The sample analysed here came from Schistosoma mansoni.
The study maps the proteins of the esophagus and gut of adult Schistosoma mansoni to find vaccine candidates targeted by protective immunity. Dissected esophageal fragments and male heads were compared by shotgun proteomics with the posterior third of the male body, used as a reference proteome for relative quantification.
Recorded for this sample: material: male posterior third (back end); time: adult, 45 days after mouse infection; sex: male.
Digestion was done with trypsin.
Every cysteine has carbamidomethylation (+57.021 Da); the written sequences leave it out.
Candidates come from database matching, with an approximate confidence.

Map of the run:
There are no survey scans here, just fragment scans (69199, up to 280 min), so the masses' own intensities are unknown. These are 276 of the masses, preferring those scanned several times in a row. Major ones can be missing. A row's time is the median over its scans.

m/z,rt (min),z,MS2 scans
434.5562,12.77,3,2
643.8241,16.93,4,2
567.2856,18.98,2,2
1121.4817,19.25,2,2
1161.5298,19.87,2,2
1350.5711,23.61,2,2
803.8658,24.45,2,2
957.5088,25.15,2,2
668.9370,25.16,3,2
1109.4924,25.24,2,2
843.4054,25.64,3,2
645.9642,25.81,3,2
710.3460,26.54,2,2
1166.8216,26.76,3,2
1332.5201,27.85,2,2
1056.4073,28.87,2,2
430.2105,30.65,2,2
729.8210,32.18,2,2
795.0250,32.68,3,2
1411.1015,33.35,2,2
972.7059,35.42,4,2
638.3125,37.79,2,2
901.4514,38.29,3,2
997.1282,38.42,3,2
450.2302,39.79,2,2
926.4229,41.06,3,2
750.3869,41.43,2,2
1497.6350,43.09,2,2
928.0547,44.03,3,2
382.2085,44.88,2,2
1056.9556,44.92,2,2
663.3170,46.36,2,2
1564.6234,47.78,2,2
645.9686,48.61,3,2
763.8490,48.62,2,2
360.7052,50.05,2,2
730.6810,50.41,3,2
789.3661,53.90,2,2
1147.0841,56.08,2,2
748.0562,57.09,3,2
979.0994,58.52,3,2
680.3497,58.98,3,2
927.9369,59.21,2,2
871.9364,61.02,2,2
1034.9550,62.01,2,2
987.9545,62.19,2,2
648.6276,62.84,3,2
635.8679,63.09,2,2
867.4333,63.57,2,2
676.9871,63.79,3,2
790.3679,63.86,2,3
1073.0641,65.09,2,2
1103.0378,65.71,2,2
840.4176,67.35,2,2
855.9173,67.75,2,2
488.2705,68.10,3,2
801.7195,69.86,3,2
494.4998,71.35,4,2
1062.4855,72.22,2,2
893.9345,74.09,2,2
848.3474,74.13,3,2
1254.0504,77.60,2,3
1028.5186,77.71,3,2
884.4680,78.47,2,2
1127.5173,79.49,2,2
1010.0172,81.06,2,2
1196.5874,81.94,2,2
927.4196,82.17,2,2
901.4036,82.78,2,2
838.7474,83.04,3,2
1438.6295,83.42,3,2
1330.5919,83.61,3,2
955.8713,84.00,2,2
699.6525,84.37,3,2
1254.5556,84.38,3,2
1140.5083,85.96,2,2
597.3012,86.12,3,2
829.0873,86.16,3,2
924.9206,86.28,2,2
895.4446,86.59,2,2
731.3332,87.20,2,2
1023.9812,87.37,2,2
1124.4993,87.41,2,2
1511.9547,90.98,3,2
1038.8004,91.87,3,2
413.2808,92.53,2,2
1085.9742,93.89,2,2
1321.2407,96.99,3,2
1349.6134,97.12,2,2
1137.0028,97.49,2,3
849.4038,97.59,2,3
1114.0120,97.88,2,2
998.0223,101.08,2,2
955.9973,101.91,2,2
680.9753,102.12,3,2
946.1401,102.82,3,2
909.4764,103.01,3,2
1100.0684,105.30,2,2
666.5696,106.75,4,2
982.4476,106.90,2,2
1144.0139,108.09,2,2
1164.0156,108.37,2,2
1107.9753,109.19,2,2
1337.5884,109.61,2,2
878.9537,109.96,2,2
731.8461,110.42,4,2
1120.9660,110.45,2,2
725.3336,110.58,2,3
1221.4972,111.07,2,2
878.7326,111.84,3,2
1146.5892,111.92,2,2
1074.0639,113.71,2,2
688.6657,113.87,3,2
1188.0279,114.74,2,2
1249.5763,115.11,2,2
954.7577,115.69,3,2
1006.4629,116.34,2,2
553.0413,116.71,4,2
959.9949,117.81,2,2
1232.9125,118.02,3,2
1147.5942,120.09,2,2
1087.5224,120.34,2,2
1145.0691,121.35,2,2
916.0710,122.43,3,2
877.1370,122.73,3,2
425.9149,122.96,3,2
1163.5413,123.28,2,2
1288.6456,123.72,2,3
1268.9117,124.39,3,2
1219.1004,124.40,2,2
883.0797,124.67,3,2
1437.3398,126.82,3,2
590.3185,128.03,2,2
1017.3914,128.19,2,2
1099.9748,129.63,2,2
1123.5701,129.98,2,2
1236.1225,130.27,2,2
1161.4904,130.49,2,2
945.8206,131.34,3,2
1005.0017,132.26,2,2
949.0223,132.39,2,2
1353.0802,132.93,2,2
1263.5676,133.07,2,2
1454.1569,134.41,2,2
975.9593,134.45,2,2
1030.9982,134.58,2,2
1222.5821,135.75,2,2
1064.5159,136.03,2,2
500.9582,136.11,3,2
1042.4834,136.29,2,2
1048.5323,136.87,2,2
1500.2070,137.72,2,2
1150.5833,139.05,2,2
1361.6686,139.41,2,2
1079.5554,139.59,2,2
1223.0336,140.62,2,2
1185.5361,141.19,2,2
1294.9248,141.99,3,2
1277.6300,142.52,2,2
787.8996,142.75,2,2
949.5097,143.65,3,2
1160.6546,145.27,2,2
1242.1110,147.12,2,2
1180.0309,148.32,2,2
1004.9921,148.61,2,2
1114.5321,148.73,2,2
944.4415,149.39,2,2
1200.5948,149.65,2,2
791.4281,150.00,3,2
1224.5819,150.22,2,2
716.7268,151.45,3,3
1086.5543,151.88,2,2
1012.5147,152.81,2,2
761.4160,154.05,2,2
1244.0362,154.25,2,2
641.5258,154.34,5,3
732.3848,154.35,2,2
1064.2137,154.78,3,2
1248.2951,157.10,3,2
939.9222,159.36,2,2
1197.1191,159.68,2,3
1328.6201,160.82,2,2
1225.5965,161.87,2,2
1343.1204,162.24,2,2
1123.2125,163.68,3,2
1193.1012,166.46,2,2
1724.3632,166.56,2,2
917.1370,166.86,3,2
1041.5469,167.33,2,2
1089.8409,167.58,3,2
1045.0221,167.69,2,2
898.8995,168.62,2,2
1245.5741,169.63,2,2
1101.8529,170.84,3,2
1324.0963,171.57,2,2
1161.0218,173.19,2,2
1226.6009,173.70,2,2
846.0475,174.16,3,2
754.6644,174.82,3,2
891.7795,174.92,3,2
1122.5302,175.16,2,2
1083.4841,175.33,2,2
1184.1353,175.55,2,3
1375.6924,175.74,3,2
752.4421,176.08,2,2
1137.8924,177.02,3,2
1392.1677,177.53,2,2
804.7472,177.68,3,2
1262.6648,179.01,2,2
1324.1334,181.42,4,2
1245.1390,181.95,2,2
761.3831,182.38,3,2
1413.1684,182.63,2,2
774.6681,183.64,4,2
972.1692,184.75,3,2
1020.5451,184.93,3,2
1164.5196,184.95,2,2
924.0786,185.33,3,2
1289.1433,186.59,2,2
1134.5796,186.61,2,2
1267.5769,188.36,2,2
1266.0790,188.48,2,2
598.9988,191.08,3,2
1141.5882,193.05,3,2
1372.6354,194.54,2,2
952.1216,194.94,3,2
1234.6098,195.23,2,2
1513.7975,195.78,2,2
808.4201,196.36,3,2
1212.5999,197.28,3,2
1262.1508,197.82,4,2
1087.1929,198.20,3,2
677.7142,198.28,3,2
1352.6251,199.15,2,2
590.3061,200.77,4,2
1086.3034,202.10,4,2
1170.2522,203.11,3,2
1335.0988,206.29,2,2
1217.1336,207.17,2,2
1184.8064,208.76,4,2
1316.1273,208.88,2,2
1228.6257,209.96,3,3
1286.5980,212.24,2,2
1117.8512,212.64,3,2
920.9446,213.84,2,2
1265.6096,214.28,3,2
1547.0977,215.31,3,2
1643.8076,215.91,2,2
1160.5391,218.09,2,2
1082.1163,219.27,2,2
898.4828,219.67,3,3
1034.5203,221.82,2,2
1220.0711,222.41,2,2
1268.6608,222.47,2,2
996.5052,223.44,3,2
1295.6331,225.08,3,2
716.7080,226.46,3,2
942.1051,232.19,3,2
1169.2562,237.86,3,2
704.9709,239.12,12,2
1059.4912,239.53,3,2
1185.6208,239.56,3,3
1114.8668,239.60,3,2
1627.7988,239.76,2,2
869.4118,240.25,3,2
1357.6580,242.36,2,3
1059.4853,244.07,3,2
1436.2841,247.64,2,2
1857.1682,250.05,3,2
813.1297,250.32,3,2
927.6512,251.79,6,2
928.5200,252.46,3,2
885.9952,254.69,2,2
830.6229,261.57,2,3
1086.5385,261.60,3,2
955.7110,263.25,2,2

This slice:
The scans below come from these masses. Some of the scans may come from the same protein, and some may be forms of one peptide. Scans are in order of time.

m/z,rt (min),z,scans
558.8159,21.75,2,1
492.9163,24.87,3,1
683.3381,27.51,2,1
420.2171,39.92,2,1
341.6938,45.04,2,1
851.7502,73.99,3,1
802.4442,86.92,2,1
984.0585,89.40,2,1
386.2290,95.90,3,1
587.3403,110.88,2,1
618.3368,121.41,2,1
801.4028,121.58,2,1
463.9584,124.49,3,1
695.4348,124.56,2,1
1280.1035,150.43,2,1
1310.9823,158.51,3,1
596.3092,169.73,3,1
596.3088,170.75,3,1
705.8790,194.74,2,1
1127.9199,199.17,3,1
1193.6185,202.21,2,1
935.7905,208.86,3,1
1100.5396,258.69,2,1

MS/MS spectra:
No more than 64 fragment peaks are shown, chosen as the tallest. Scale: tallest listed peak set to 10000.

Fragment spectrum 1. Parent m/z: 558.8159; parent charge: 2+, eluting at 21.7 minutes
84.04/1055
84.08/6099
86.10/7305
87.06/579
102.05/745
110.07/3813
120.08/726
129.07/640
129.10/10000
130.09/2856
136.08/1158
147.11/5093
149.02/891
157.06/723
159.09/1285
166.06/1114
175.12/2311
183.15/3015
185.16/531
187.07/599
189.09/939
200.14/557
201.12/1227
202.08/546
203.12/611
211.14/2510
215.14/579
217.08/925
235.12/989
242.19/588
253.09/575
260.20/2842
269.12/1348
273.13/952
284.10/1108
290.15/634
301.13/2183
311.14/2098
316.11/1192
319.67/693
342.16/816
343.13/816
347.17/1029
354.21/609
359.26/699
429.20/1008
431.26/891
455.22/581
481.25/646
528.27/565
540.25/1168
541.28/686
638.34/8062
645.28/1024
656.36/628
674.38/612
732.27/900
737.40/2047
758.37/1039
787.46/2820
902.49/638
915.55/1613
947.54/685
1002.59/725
Proposed peptide: NSKGEEIVLK, probability 99%
Source protein: Camp-dependent protein kinase regulatory chain,putative (G4LUC8)
Assigned peaks: 129.10 [y1-H2O], 86.10 [imm L/I], 84.08 [imm K-NH3], 147.11 [y1], 130.09 [y1-NH3], 260.20 [y2], 787.46 [y7], 915.55 [y8], 316.11 [internal-GEE], 84.04 [imm E-H2O], 758.37 [b7], 645.28 [b6], 429.20 [internal-GEEI], 102.05 [imm E], 1002.59 [y9], 359.26 [y3], 242.19 [y2-H2O], 87.06 [a1], 202.08 [b2]
Probable co-eluting peptide: GNPIVPHTAGR, charge 2, m/z 559.81; its peaks: 175.12 [y1], 269.12 [b3], 541.28 [y5], 638.34 [y6], 737.40 [y7], 947.54 [y9]

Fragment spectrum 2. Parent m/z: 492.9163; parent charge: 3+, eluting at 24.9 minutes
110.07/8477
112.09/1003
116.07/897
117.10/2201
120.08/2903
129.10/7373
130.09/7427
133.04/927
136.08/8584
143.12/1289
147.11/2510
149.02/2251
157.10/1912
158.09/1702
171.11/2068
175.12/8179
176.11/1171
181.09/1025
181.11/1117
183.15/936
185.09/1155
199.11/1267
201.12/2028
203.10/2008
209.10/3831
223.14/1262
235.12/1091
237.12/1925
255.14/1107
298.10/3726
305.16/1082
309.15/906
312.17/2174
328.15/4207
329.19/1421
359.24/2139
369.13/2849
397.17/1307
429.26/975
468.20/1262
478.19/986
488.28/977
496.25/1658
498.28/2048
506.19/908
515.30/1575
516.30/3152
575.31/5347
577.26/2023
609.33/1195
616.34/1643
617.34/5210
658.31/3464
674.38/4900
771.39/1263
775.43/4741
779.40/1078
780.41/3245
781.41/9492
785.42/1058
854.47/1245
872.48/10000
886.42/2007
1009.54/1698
Proposed peptide: VCHAHPTVSEALR, probability 99%
Source protein: Dihydrolipoyl dehydrogenase (G4VCN8)
Assigned peaks: 872.48 [y8], 110.07 [imm H], 175.12 [y1], 575.31 [y5], 674.38 [y6], 775.43 [y7], 369.13 [internal-CHA], 359.24 [y3], 158.09 [y1-NH3], 1009.54 [y9], 468.20 [b4], 854.47 [y8-H2O], 112.09 [imm R-NH3], 488.28 [y4], 133.04 [imm C(cam)], 506.19 [internal-CHAH]

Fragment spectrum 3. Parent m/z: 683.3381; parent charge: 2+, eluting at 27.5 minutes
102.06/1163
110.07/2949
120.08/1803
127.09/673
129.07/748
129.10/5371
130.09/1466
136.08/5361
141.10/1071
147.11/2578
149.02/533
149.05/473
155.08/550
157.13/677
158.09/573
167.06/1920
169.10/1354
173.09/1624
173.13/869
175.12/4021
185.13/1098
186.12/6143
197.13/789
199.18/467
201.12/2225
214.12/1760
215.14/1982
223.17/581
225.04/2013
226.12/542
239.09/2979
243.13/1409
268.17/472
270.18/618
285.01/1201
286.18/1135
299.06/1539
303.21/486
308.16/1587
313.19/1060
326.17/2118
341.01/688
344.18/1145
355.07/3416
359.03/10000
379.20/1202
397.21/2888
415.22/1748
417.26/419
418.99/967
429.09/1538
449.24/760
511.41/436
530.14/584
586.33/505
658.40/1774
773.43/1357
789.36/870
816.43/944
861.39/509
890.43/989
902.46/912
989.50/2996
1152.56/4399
Proposed peptide: NVYSEDQLNKR, probability 99%
Source protein: CUB domain-containing protein (A0A5K4FE65)
Assigned peaks: 186.12 [a2], 136.08 [imm Y], 1152.56 [y9], 175.12 [y1], 989.50 [y8], 658.40 [y5], 214.12 [b2], 773.43 [y6], 102.06 [imm E], 158.09 [y1-NH3], 303.21 [y2], 417.26 [y3]

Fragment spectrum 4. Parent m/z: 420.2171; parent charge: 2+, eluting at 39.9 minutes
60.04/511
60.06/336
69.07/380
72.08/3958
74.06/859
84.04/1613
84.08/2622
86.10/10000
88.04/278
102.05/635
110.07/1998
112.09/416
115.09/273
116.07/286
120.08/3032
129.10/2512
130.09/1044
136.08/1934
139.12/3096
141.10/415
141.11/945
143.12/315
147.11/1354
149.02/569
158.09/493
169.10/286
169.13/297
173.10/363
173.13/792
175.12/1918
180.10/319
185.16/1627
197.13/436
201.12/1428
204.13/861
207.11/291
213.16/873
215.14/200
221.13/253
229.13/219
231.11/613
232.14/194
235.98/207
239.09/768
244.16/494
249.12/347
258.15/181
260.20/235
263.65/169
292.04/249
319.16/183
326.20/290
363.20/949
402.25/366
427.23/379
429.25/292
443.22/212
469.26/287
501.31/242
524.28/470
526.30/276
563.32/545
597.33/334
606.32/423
Proposed peptide: no confident match

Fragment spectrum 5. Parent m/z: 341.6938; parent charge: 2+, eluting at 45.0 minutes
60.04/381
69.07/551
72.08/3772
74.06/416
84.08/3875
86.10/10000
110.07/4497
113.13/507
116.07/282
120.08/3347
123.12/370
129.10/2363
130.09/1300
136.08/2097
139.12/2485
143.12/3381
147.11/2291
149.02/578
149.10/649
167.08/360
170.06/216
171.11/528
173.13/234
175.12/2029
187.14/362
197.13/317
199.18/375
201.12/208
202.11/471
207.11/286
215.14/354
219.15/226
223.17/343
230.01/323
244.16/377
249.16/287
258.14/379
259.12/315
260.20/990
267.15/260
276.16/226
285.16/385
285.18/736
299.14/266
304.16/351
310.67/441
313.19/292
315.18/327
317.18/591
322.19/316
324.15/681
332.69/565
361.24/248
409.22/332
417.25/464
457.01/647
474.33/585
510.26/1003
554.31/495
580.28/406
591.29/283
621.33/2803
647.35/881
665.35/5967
Proposed peptide: unassigned

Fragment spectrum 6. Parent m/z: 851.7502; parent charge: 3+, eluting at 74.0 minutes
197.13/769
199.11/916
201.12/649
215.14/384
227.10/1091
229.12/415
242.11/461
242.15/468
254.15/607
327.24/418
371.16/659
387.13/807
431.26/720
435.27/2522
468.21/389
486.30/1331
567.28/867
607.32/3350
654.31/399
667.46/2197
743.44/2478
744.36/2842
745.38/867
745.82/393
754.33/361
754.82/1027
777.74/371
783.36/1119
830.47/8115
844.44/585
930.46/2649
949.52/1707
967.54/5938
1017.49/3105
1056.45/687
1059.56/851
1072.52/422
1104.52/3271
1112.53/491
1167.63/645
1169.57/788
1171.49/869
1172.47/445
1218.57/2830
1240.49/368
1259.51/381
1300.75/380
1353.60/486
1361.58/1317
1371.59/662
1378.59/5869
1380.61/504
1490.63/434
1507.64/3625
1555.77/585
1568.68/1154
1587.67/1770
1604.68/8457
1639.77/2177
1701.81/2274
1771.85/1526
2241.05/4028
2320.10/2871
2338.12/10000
Proposed peptide: SKPPGSEVSEGTDDSLHSGSLPLTR, probability 90%
Source protein: Putative beta-arrestin 1 (A0A3Q0KKD3)
Assigned peaks: 2338.12 [y23], 830.47 [y8], 967.54 [y9], 2241.05 [y22], 2320.10 [y23-H2O], 743.44 [y7], 949.52 [y9-H2O], 1771.85 [y17], 486.30 [y4], 1568.68 [b16-H2O], 199.11 [b2-NH3], 567.28 [internal-PPGSEV], 1169.57 [y23(2+)], 371.16 [internal-PGSE], 1167.63 [y11], 1555.77 [y15], 1112.53 [y22-NH3(2+)], 242.11 [internal-PGS], 1072.52 [y21(2+)], 468.21 [internal-PPGSE]

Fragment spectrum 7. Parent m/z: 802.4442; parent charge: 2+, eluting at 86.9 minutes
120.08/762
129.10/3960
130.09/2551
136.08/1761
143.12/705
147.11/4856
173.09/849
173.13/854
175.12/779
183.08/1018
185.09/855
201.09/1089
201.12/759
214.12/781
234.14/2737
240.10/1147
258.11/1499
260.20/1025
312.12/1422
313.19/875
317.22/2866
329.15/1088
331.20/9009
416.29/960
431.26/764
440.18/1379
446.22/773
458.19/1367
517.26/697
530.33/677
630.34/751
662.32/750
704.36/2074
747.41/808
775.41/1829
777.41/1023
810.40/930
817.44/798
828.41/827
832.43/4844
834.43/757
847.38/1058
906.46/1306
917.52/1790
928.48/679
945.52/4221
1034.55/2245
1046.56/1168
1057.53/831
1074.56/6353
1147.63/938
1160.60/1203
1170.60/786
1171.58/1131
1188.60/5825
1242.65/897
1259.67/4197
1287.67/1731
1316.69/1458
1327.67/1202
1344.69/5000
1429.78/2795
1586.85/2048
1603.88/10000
Proposed peptide: RPYTSGLGLENVGIK, probability 99%
Source protein: Dihydrolipoyl dehydrogenase (G4VCN8)
Assigned peaks: 1603.88 [p], 1074.56 [b10], 1188.60 [b11], 1344.69 [b13], 147.11 [y1], 832.43 [b8], 945.52 [b9], 1259.67 [a12], 129.10 [y1-H2O], 317.22 [y3], 1429.78 [y14-H2O], 130.09 [y1-NH3], 775.41 [b7], 917.52 [a9], 136.08 [imm Y], 1287.67 [b12], 1316.69 [a13], 1160.60 [a11], 1327.67 [b13-NH3], 1046.56 [a10], 1171.58 [b11-NH3], 260.20 [y2], 416.29 [y4], 1057.53 [b10-NH3], 747.41 [a7], 1170.60 [b11-H2O], 214.12 [internal-NV], 662.32 [b6], 530.33 [y5]

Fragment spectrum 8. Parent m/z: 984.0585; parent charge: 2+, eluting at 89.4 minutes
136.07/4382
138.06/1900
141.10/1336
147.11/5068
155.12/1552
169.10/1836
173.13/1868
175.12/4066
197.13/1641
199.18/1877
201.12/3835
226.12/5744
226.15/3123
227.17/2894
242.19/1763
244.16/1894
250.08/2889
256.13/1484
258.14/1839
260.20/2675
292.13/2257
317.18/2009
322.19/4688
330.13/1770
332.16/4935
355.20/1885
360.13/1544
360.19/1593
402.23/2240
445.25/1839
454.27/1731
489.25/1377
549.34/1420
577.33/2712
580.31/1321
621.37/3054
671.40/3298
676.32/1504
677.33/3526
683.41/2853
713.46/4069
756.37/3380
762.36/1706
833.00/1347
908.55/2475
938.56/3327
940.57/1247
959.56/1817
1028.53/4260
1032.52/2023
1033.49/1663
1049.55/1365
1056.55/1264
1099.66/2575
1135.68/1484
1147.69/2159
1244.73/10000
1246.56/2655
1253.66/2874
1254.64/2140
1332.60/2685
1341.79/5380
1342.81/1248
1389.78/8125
Proposed peptide: KLTYAPEGPAPQPSAVVLK with an M+1 precursor, probability 55%
Source protein: Putative beta-arrestin 1 (A0A3Q0KKD3), if the peptide is right
Assigned peaks: 1389.78 [y14], 226.12 [internal-GPA], 147.11 [y1], 1028.53 [b10], 713.46 [y7], 938.56 [y9], 1253.66 [b12], 577.33 [b5], 260.20 [y2], 355.20 [internal-PSAV], 258.14 [internal-SAV], 242.19 [b2], 454.27 [internal-PSAVV], 256.13 [internal-PSA], 549.34 [a5], 580.31 [internal-PQPSAV]

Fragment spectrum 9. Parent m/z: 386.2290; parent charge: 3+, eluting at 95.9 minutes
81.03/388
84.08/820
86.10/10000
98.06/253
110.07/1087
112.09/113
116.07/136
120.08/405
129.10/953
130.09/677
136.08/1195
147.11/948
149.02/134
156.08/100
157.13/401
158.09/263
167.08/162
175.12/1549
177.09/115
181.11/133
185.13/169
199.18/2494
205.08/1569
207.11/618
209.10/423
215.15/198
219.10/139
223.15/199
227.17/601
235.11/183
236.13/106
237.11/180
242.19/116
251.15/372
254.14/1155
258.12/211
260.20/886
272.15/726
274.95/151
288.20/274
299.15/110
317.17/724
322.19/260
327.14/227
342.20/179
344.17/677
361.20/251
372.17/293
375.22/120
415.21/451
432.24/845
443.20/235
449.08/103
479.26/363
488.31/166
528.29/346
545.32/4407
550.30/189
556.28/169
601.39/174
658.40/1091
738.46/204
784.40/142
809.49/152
Proposed peptide: IAYAHLLDLK, probability 99%
Source protein: COP9 signalosome complex subunit 4 (G4LX41)
Assigned peaks: 86.10 [imm L/I], 136.08 [imm Y], 110.07 [imm H], 129.10 [y1-H2O], 147.11 [y1], 260.20 [y2], 84.08 [imm K-NH3], 130.09 [y1-NH3], 157.13 [a2], 479.26 [internal-HLLD], 528.29 [a5], 372.17 [internal-YAH], 322.19 [internal-AHL], 443.20 [internal-AYAH], 738.46 [y6], 342.20 [internal-LLD], 601.39 [y5], 185.13 [b2], 556.28 [b5], 488.31 [y4], 809.49 [y7], 375.22 [y3], 242.19 [y2-H2O]

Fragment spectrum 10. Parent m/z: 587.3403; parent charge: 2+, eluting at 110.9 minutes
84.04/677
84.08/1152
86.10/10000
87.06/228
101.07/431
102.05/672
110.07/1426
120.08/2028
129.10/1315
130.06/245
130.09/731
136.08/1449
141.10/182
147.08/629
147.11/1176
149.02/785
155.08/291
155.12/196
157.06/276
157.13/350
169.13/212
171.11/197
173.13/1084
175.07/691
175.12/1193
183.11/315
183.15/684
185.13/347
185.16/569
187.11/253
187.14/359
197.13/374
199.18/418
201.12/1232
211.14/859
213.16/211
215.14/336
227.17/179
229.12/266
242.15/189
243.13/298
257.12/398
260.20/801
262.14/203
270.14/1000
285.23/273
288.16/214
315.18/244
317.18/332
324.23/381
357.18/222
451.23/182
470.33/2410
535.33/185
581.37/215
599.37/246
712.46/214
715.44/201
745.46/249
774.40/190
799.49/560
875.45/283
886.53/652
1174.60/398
Proposed peptide: SSLSSLEPLLK, probability 99%
Source protein: COP9 signalosome complex subunit 4 (G4LX41)
Assigned peaks: 86.10 [imm L/I], 470.33 [y4], 129.10 [y1-H2O], 201.12 [internal-SL], 147.11 [y1], 84.08 [imm K-NH3], 173.13 [internal-SL-CO], 270.14 [b3-H2O], 211.14 [internal-PL], 260.20 [y2], 130.09 [y1-NH3], 175.07 [b2], 183.15 [internal-PL-CO], 84.04 [imm E-H2O], 102.05 [imm E], 886.53 [y8], 147.08 [a2], 799.49 [y7], 199.18 [internal-LL-CO], 324.23 [internal-PLL], 215.14 [internal-LE-CO], 183.11 [internal-SL-H2O], 243.13 [internal-LE], 157.06 [b2-H2O], 599.37 [y5], 357.18 [b4-H2O], 581.37 [y5-H2O], 288.16 [b3], 712.46 [y6], 227.17 [internal-LL]

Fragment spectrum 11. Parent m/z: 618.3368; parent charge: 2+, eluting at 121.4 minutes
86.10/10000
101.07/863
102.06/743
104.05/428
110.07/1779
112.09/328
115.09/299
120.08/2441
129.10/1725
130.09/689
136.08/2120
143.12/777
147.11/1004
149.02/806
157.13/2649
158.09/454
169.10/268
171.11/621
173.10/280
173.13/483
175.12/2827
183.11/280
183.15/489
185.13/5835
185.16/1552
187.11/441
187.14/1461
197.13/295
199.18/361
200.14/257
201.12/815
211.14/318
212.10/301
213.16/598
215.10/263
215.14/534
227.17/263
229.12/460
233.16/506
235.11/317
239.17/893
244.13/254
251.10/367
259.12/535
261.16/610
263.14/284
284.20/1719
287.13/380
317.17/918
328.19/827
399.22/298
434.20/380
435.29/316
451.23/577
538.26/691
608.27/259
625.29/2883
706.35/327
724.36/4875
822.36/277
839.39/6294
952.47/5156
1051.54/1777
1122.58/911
Proposed peptide: LAVLDVSSFER, probability 99%
Source protein: Camp-dependent protein kinase regulatory chain,putative (G4LUC8)
Assigned peaks: 86.10 [imm L/I], 839.39 [y7], 185.13 [b2], 952.47 [y8], 724.36 [y6], 625.29 [y5], 175.12 [y1], 157.13 [a2], 120.08 [imm F], 1051.54 [y9], 284.20 [b3], 185.16 [internal-VL-CO], 1122.58 [y10], 328.19 [internal-VLD], 201.12 [internal-LD-CO], 143.12 [internal-AV-CO], 102.06 [imm E], 538.26 [y4], 171.11 [internal-AV], 213.16 [internal-VL], 451.23 [y3], 229.12 [internal-LD], 158.09 [y1-NH3], 187.11 [internal-VS], 287.13 [y2-NH3], 434.20 [y3-NH3], 112.09 [imm R-NH3], 706.35 [y6-H2O], 235.11 [internal-SF], 399.22 [internal-AVLD], 822.36 [y7-NH3], 169.10 [internal-VS-H2O], 215.10 [internal-DV], 608.27 [y5-NH3]

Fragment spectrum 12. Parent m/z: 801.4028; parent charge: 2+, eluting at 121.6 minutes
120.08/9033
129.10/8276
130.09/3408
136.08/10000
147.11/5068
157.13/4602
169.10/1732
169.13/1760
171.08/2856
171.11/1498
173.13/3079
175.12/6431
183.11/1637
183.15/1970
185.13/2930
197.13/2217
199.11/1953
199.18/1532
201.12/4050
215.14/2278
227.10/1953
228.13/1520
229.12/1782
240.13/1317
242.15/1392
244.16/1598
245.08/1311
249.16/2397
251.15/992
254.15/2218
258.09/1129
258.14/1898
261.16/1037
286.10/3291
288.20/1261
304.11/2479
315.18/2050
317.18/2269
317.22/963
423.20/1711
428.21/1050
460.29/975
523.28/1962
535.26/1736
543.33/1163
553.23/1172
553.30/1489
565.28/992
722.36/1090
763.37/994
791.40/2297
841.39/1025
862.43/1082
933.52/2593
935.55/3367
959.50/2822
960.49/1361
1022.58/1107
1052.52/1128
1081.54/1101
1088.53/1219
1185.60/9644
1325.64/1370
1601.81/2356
Proposed peptide: STDIPEPVLDCLSR, probability 90%
Source protein: NADPH:adrenodoxin oxidoreductase, mitochondrial (A0A3Q0KS77)
Assigned peaks: 1185.60 [y10], 175.12 [y1], 286.10 [b3-H2O], 171.08 [b2-H2O], 959.50 [y8], 304.11 [b3], 535.26 [y4], 1088.53 [y9], 763.37 [y6]

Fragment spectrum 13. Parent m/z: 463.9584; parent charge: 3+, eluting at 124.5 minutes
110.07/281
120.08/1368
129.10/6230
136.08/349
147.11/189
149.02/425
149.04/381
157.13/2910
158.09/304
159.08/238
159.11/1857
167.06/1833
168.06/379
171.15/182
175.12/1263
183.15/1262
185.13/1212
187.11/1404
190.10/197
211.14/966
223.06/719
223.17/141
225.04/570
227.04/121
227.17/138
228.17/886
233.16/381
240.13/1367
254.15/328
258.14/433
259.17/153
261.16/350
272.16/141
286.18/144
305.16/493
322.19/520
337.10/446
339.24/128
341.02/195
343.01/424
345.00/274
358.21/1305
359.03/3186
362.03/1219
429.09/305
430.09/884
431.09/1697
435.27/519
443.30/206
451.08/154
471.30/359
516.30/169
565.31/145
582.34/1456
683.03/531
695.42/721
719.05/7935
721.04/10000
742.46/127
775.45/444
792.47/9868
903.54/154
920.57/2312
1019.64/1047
Proposed peptide: LASVVKPIFIFR, probability 99%
Source protein: Camp-dependent protein kinase regulatory chain,putative (G4LUC8)
Assigned peaks: 792.47 [y6], 157.13 [a2], 920.57 [y7], 582.34 [y4], 120.08 [imm F], 240.13 [internal-ASV-H2O], 358.21 [internal-PIF], 175.12 [y1], 185.13 [b2], 1019.64 [y8], 695.42 [y5], 322.19 [y2], 435.27 [y3], 305.16 [y2-NH3], 775.45 [y6-NH3], 258.14 [internal-ASV], 471.30 [internal-PIFI], 254.15 [b3-H2O], 158.09 [y1-NH3], 903.54 [y7-NH3], 565.31 [y4-NH3], 286.18 [internal-SVV], 272.16 [b3], 339.24 [internal-KPI]

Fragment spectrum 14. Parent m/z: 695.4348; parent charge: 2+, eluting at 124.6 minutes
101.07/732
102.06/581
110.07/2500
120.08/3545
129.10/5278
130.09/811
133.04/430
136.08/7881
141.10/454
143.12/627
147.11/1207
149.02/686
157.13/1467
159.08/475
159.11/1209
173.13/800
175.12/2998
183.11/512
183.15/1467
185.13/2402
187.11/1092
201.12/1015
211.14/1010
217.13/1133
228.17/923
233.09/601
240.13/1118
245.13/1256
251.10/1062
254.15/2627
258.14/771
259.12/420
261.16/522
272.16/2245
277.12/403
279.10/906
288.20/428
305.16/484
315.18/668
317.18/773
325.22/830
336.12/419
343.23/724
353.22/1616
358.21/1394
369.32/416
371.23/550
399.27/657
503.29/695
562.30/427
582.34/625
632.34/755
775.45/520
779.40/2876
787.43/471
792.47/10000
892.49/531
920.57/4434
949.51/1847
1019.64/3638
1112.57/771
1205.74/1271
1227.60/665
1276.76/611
Same neutral mass as scan 13, at another charge and at about the same time. Shared peaks include that scan's b2, b3, y1, y4, y6, y7 and y8.
Proposed peptide: LASVVKPIFIFR, probability 99%
Source protein: Camp-dependent protein kinase regulatory chain,putative (G4LUC8)
Assigned peaks: 792.47 [y6], 920.57 [y7], 1019.64 [y8], 120.08 [imm F], 175.12 [y1], 254.15 [b3-H2O], 185.13 [b2], 272.16 [b3], 353.22 [b4-H2O], 157.13 [a2], 183.15 [internal-PI-CO], 358.21 [internal-PIF], 1205.74 [y10], 159.11 [internal-SV-CO], 240.13 [internal-ASV-H2O], 187.11 [internal-SV], 211.14 [internal-PI], 228.17 [internal-VK], 325.22 [internal-VKP], 258.14 [internal-ASV], 343.23 [a4], 582.34 [y4], 371.23 [b4], 261.16 [internal-IF], 775.45 [y6-NH3], 305.16 [y2-NH3], 159.08 [internal-AS]
Probable co-eluting peptide: YDYGIFEQSIR, charge 2, m/z 695.83; its peaks: 279.10 [b2], 288.20 [y2], 503.29 [y4], 632.34 [y5], 779.40 [y6], 892.49 [y7], 949.51 [y8], 1112.57 [y9], 1227.60 [y10]

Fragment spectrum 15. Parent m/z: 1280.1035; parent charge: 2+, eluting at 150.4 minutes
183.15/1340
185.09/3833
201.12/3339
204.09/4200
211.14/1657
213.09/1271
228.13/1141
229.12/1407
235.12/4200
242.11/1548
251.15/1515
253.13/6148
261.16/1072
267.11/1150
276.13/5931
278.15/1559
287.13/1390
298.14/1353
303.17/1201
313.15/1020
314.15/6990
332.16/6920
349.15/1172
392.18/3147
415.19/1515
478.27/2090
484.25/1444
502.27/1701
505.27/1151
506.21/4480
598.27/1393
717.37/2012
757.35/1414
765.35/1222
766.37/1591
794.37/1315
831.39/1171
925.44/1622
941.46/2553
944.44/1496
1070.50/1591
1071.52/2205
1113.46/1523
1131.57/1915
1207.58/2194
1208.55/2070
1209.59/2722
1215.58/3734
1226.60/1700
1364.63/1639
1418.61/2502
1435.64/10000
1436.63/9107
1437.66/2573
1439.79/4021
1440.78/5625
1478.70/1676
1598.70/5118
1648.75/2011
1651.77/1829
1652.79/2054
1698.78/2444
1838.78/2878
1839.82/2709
Proposed peptide: DLYLASAQVYPPVYASEADNCGR, probability 50%
Source protein: Putative beta-arrestin 1 (A0A3Q0KKD3), if the peptide is right
Assigned peaks: 1435.64 [y13], 1598.70 [y14], 506.21 [y4], 201.12 [a2], 392.18 [b3], 1418.61 [y13-NH3], 229.12 [b2], 505.27 [b4]

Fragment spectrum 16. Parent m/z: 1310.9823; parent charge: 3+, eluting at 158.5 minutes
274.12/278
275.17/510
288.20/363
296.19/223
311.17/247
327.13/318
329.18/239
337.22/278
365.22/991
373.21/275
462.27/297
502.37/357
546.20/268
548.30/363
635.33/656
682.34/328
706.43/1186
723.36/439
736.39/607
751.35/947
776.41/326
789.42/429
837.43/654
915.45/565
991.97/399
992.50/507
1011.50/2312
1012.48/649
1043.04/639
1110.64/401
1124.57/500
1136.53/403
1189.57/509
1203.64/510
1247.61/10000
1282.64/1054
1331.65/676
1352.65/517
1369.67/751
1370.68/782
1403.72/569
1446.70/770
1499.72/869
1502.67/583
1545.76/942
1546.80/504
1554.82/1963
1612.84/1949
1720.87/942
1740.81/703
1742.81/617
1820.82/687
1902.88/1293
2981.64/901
Proposed peptide: YYPHLLQSSIQ(deam)DVSGVTTSIQDQSGTLSSTTSSSVQK, probability 65%; alternatively YYPHLLQSSIQDVSGVTTSIQDQSGTLSSTTSSSVQK with an M+1 precursor, probability 15%; alternatively YYPHLLQ(deam)SSIQDVSGVTTSIQDQSGTLSSTTSSSVQK, probability 10%
Deamidation and a 13C precursor both add about 1 Da.
Source protein: COP9 signalosome complex subunit 4 (G4LX41)
Assigned peaks (first sequence): 1011.50 [y10], 1282.64 [y13], 1545.76 [b13], 1499.72 [y30-H2O(2+)], 1446.70 [b12], 1369.67 [y14], 1740.81 [y17], 1331.65 [b11], 635.33 [y6], 837.43 [y8], 1012.48 [y20-H2O(2+)], 736.39 [y7], 1352.65 [y14-NH3], 275.17 [y2], 1124.57 [y11], 548.30 [y5], 327.13 [b2], 311.17 [internal-LQS-H2O], 329.18 [internal-LQS]

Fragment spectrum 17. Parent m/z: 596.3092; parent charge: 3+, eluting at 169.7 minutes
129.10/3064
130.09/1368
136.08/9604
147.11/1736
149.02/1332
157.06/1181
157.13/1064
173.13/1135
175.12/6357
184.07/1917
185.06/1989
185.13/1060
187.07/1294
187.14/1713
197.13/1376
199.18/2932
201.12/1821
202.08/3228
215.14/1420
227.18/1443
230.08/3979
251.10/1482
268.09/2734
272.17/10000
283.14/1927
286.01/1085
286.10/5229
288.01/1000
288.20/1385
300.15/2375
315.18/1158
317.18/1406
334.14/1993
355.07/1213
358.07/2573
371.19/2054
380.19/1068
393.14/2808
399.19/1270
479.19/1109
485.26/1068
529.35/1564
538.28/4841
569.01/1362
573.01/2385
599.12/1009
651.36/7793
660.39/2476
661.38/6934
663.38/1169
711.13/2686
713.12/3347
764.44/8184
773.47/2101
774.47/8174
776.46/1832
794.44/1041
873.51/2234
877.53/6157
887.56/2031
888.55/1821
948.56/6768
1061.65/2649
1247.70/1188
Proposed peptide: NDYFGELALILHEPR, probability 99%
Source protein: Camp-dependent protein kinase regulatory chain,putative (G4LUC8)
Assigned peaks: 272.17 [y2], 136.08 [imm Y], 764.44 [y6], 651.36 [y5], 948.56 [y8], 175.12 [y1], 877.53 [y7], 538.28 [y4], 230.08 [b2], 202.08 [a2], 199.18 [internal-LI-CO], 393.14 [b3], 1061.65 [y9], 300.15 [internal-GEL], 371.19 [internal-GELA], 334.14 [internal-FGE], 227.18 [internal-LI], 317.18 [y5-H2O(2+)], 187.07 [internal-GE], 1247.70 [y11], 380.19 [internal-LHE], 157.13 [internal-LA-CO], 185.13 [internal-LA]

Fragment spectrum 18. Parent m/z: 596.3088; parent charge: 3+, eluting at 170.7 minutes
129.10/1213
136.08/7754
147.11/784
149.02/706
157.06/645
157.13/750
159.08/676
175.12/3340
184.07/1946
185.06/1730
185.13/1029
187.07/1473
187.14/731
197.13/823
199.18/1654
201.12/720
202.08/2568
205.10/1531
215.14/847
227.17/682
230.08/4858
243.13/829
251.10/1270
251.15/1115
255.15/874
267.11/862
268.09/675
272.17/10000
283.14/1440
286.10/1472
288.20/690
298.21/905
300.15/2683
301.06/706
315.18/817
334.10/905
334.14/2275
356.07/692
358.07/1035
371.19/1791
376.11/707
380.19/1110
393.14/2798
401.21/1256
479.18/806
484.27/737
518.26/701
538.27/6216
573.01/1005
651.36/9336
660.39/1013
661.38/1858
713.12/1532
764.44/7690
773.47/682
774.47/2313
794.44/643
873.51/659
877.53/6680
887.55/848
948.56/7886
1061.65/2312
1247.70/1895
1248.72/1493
Same precursor as scan 17. Recurring here: that scan's y1, y2, y4, y5, y6, y7, y8 and y9.
Proposed peptide: NDYFGELALILHEPR, probability 99%
Source protein: Camp-dependent protein kinase regulatory chain,putative (G4LUC8)
Assigned peaks: 272.17 [y2], 651.36 [y5], 948.56 [y8], 136.08 [imm Y], 764.44 [y6], 877.53 [y7], 538.27 [y4], 230.08 [b2], 175.12 [y1], 393.14 [b3], 300.15 [internal-GEL], 202.08 [a2], 1061.65 [y9], 334.14 [internal-FGE], 371.19 [internal-GELA], 199.18 [internal-LI-CO], 205.10 [internal-FG], 187.07 [internal-GE], 401.21 [y3], 251.15 [internal-LH], 380.19 [internal-LHE], 185.13 [internal-LA], 298.21 [internal-LAL], 255.15 [y2-NH3], 267.11 [internal-HE], 215.14 [internal-EL-CO], 243.13 [internal-EL], 157.13 [internal-LA-CO], 376.11 [b3-NH3], 227.17 [internal-LI], 159.08 [internal-GE-CO]

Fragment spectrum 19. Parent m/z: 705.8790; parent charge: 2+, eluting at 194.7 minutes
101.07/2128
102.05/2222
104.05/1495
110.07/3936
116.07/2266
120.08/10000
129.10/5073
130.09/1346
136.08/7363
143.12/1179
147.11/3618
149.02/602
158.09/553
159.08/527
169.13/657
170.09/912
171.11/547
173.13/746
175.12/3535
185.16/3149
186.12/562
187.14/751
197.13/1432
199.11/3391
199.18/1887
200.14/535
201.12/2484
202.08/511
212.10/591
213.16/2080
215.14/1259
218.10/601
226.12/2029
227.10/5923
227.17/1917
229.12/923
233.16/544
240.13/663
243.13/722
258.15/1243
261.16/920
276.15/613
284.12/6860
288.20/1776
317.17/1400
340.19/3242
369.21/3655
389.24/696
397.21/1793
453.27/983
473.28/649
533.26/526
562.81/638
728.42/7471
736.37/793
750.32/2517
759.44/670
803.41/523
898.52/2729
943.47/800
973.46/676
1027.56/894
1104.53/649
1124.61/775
Proposed peptide: (ac)-MIPEGLPELLEK, probability 99%
Source protein: Camp-dependent protein kinase regulatory chain,putative (G4LUC8)
Assigned peaks: 728.42 [y6], 129.10 [y1-H2O], 147.11 [y1], 898.52 [y8], 102.05 [imm E], 104.05 [imm M], 130.09 [y1-NH3], 258.15 [y2-H2O], 1027.56 [y9], 1124.61 [y10], 389.24 [y3], 562.81 [y10(2+)], 276.15 [y2]

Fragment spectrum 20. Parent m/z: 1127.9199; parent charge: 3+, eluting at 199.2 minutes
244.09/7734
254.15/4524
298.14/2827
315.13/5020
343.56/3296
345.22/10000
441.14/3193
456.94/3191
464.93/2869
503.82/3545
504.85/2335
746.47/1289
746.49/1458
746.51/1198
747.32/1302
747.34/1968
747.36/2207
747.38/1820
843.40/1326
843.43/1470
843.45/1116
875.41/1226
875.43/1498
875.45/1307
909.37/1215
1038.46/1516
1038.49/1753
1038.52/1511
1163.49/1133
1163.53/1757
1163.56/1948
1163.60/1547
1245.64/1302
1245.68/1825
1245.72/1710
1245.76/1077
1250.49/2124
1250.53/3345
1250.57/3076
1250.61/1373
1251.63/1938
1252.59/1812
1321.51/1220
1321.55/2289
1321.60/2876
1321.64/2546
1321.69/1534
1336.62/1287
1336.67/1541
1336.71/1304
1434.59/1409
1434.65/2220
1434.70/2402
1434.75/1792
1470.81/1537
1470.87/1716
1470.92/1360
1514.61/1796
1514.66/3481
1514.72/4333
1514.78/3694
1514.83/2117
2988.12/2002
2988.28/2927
Proposed peptide: LLGVHLLGPSAGELINEAVLAM(ox)EYGASAEDVAR, probability 60%
Source protein: Dihydrolipoyl dehydrogenase (G4VCN8), if the peptide is right
Assigned peaks: 345.22 [y3], 1250.57 [y12-CH4SO], 1321.60 [y13-CH4SO], 747.36 [y7], 1038.49 [y10], 1470.87 [b15], 875.43 [y9], 746.49 [b7], 1245.64 [b24-NH3(2+)]

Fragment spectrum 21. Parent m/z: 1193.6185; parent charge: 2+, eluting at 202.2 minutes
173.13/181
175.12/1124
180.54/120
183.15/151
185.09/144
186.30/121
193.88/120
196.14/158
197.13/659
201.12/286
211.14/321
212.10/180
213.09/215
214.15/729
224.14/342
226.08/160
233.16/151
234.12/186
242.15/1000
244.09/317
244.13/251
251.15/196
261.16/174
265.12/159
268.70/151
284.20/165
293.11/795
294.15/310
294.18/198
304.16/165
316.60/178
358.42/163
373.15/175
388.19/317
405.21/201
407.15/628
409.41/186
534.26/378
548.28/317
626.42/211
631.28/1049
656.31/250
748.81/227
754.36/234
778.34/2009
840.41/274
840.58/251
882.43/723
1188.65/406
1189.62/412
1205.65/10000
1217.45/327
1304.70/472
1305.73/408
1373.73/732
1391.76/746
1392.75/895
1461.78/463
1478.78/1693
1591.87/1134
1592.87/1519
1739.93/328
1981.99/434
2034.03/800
Proposed peptide: QLYENFLSSVPLLGSLSAYER, probability 99%
Source protein: Camp-dependent protein kinase regulatory chain,putative (G4LUC8)
Assigned peaks: 1205.65 [y11], 778.34 [b6-NH3], 1478.78 [y14], 1592.87 [y15 isotope], 1591.87 [y15], 175.12 [y1], 631.28 [b5-NH3], 242.15 [b2], 293.11 [internal-YE], 1391.76 [y13], 1373.73 [b12-H2O], 214.15 [a2], 882.43 [y8], 197.13 [internal-VP], 407.15 [internal-YEN], 1304.70 [y12], 1461.78 [y14-NH3], 1981.99 [y18], 534.26 [b4], 224.14 [b2-H2O], 211.14 [internal-PL], 388.19 [b3-NH3], 244.09 [internal-EN], 201.12 [internal-LS], 405.21 [b3], 173.13 [internal-LS-CO], 261.16 [internal-FL], 304.16 [y2], 284.20 [internal-LLG], 226.08 [internal-EN-H2O], 265.12 [internal-YE-CO], 183.15 [internal-PL-CO], 233.16 [internal-FL-CO]

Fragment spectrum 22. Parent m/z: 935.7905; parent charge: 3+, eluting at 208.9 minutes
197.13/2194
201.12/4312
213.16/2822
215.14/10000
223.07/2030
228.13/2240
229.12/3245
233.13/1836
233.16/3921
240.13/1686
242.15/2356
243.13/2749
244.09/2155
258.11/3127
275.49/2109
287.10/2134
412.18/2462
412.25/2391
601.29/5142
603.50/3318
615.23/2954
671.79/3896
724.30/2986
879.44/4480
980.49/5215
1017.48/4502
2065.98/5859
Proposed peptide: not identified

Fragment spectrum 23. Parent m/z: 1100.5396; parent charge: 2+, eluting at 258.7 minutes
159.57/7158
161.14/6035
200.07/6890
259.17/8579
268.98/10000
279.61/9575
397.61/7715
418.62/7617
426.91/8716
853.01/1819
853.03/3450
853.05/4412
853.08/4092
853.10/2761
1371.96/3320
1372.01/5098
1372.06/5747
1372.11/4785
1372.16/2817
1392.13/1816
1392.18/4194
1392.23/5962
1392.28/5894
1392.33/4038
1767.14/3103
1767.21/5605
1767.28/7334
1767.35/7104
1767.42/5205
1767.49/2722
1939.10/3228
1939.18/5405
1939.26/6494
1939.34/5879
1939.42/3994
Proposed peptide: unidentified

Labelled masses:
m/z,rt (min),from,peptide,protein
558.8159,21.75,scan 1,NSKGEEIVLK,"Camp-dependent protein kinase regulatory chain,putative (G4LUC8)"
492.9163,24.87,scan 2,VCHAHPTVSEALR,Dihydrolipoyl dehydrogenase (G4VCN8)
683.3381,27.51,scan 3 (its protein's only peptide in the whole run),NVYSEDQLNKR,CUB domain-containing protein (A0A5K4FE65) (rests on one peptide)
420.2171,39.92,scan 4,not assigned,-
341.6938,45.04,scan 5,not assigned,-
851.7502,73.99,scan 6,SKPPGSEVSEGTDDSLHSGSLPLTR,Putative beta-arrestin 1 (A0A3Q0KKD3)
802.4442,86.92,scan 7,RPYTSGLGLENVGIK,Dihydrolipoyl dehydrogenase (G4VCN8)
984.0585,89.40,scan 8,KLTYAPEGPAPQPSAVVLK with an M+1 precursor (uncertain),"Putative beta-arrestin 1 (A0A3Q0KKD3), if the peptide is right"
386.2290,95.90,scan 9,IAYAHLLDLK,COP9 signalosome complex subunit 4 (G4LX41)
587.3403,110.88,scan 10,SSLSSLEPLLK,COP9 signalosome complex subunit 4 (G4LX41)
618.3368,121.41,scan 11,LAVLDVSSFER,"Camp-dependent protein kinase regulatory chain,putative (G4LUC8)"
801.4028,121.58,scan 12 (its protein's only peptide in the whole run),STDIPEPVLDCLSR,"NADPH:adrenodoxin oxidoreductase, mitochondrial (A0A3Q0KS77) (rests on one peptide)"
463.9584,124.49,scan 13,LASVVKPIFIFR,"Camp-dependent protein kinase regulatory chain,putative (G4LUC8)"
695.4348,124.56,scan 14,LASVVKPIFIFR,"Camp-dependent protein kinase regulatory chain,putative (G4LUC8)"
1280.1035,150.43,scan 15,DLYLASAQVYPPVYASEADNCGR (uncertain),"Putative beta-arrestin 1 (A0A3Q0KKD3), if the peptide is right"
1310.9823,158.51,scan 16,YYPHLLQSSIQ(deam)DVSGVTTSIQDQSGTLSSTTSSSVQK (uncertain),COP9 signalosome complex subunit 4 (G4LX41)
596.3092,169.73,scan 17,NDYFGELALILHEPR,"Camp-dependent protein kinase regulatory chain,putative (G4LUC8)"
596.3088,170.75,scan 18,NDYFGELALILHEPR,"Camp-dependent protein kinase regulatory chain,putative (G4LUC8)"
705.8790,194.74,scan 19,(ac)-MIPEGLPELLEK,"Camp-dependent protein kinase regulatory chain,putative (G4LUC8)"
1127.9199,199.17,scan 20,LLGVHLLGPSAGELINEAVLAM(ox)EYGASAEDVAR (uncertain),"Dihydrolipoyl dehydrogenase (G4VCN8), if the peptide is right"
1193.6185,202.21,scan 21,QLYENFLSSVPLLGSLSAYER,"Camp-dependent protein kinase regulatory chain,putative (G4LUC8)"
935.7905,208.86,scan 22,not assigned,-
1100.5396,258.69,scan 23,not assigned,-

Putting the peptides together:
- Scans 1, 11, 13, 14, 17, 18, 19 and 21: 6 peptides of Camp-dependent protein kinase regulatory chain,putative (G4LUC8). These scans cover residues 1-12, 87-98, 203-223, 265-274, 279-293 and 305-315 of its 358 residues.
- Scans 2 and 7: 2 peptides of Dihydrolipoyl dehydrogenase (G4VCN8). These scans cover residues 303-317 and 470-482 of its 497 residues. Scan 20 may belong here too.
- Scans 9, 10 and 16: 3 peptides of COP9 signalosome complex subunit 4 (G4LX41). These scans cover residues 188-197, 276-286 and 288-324 of its 437 residues.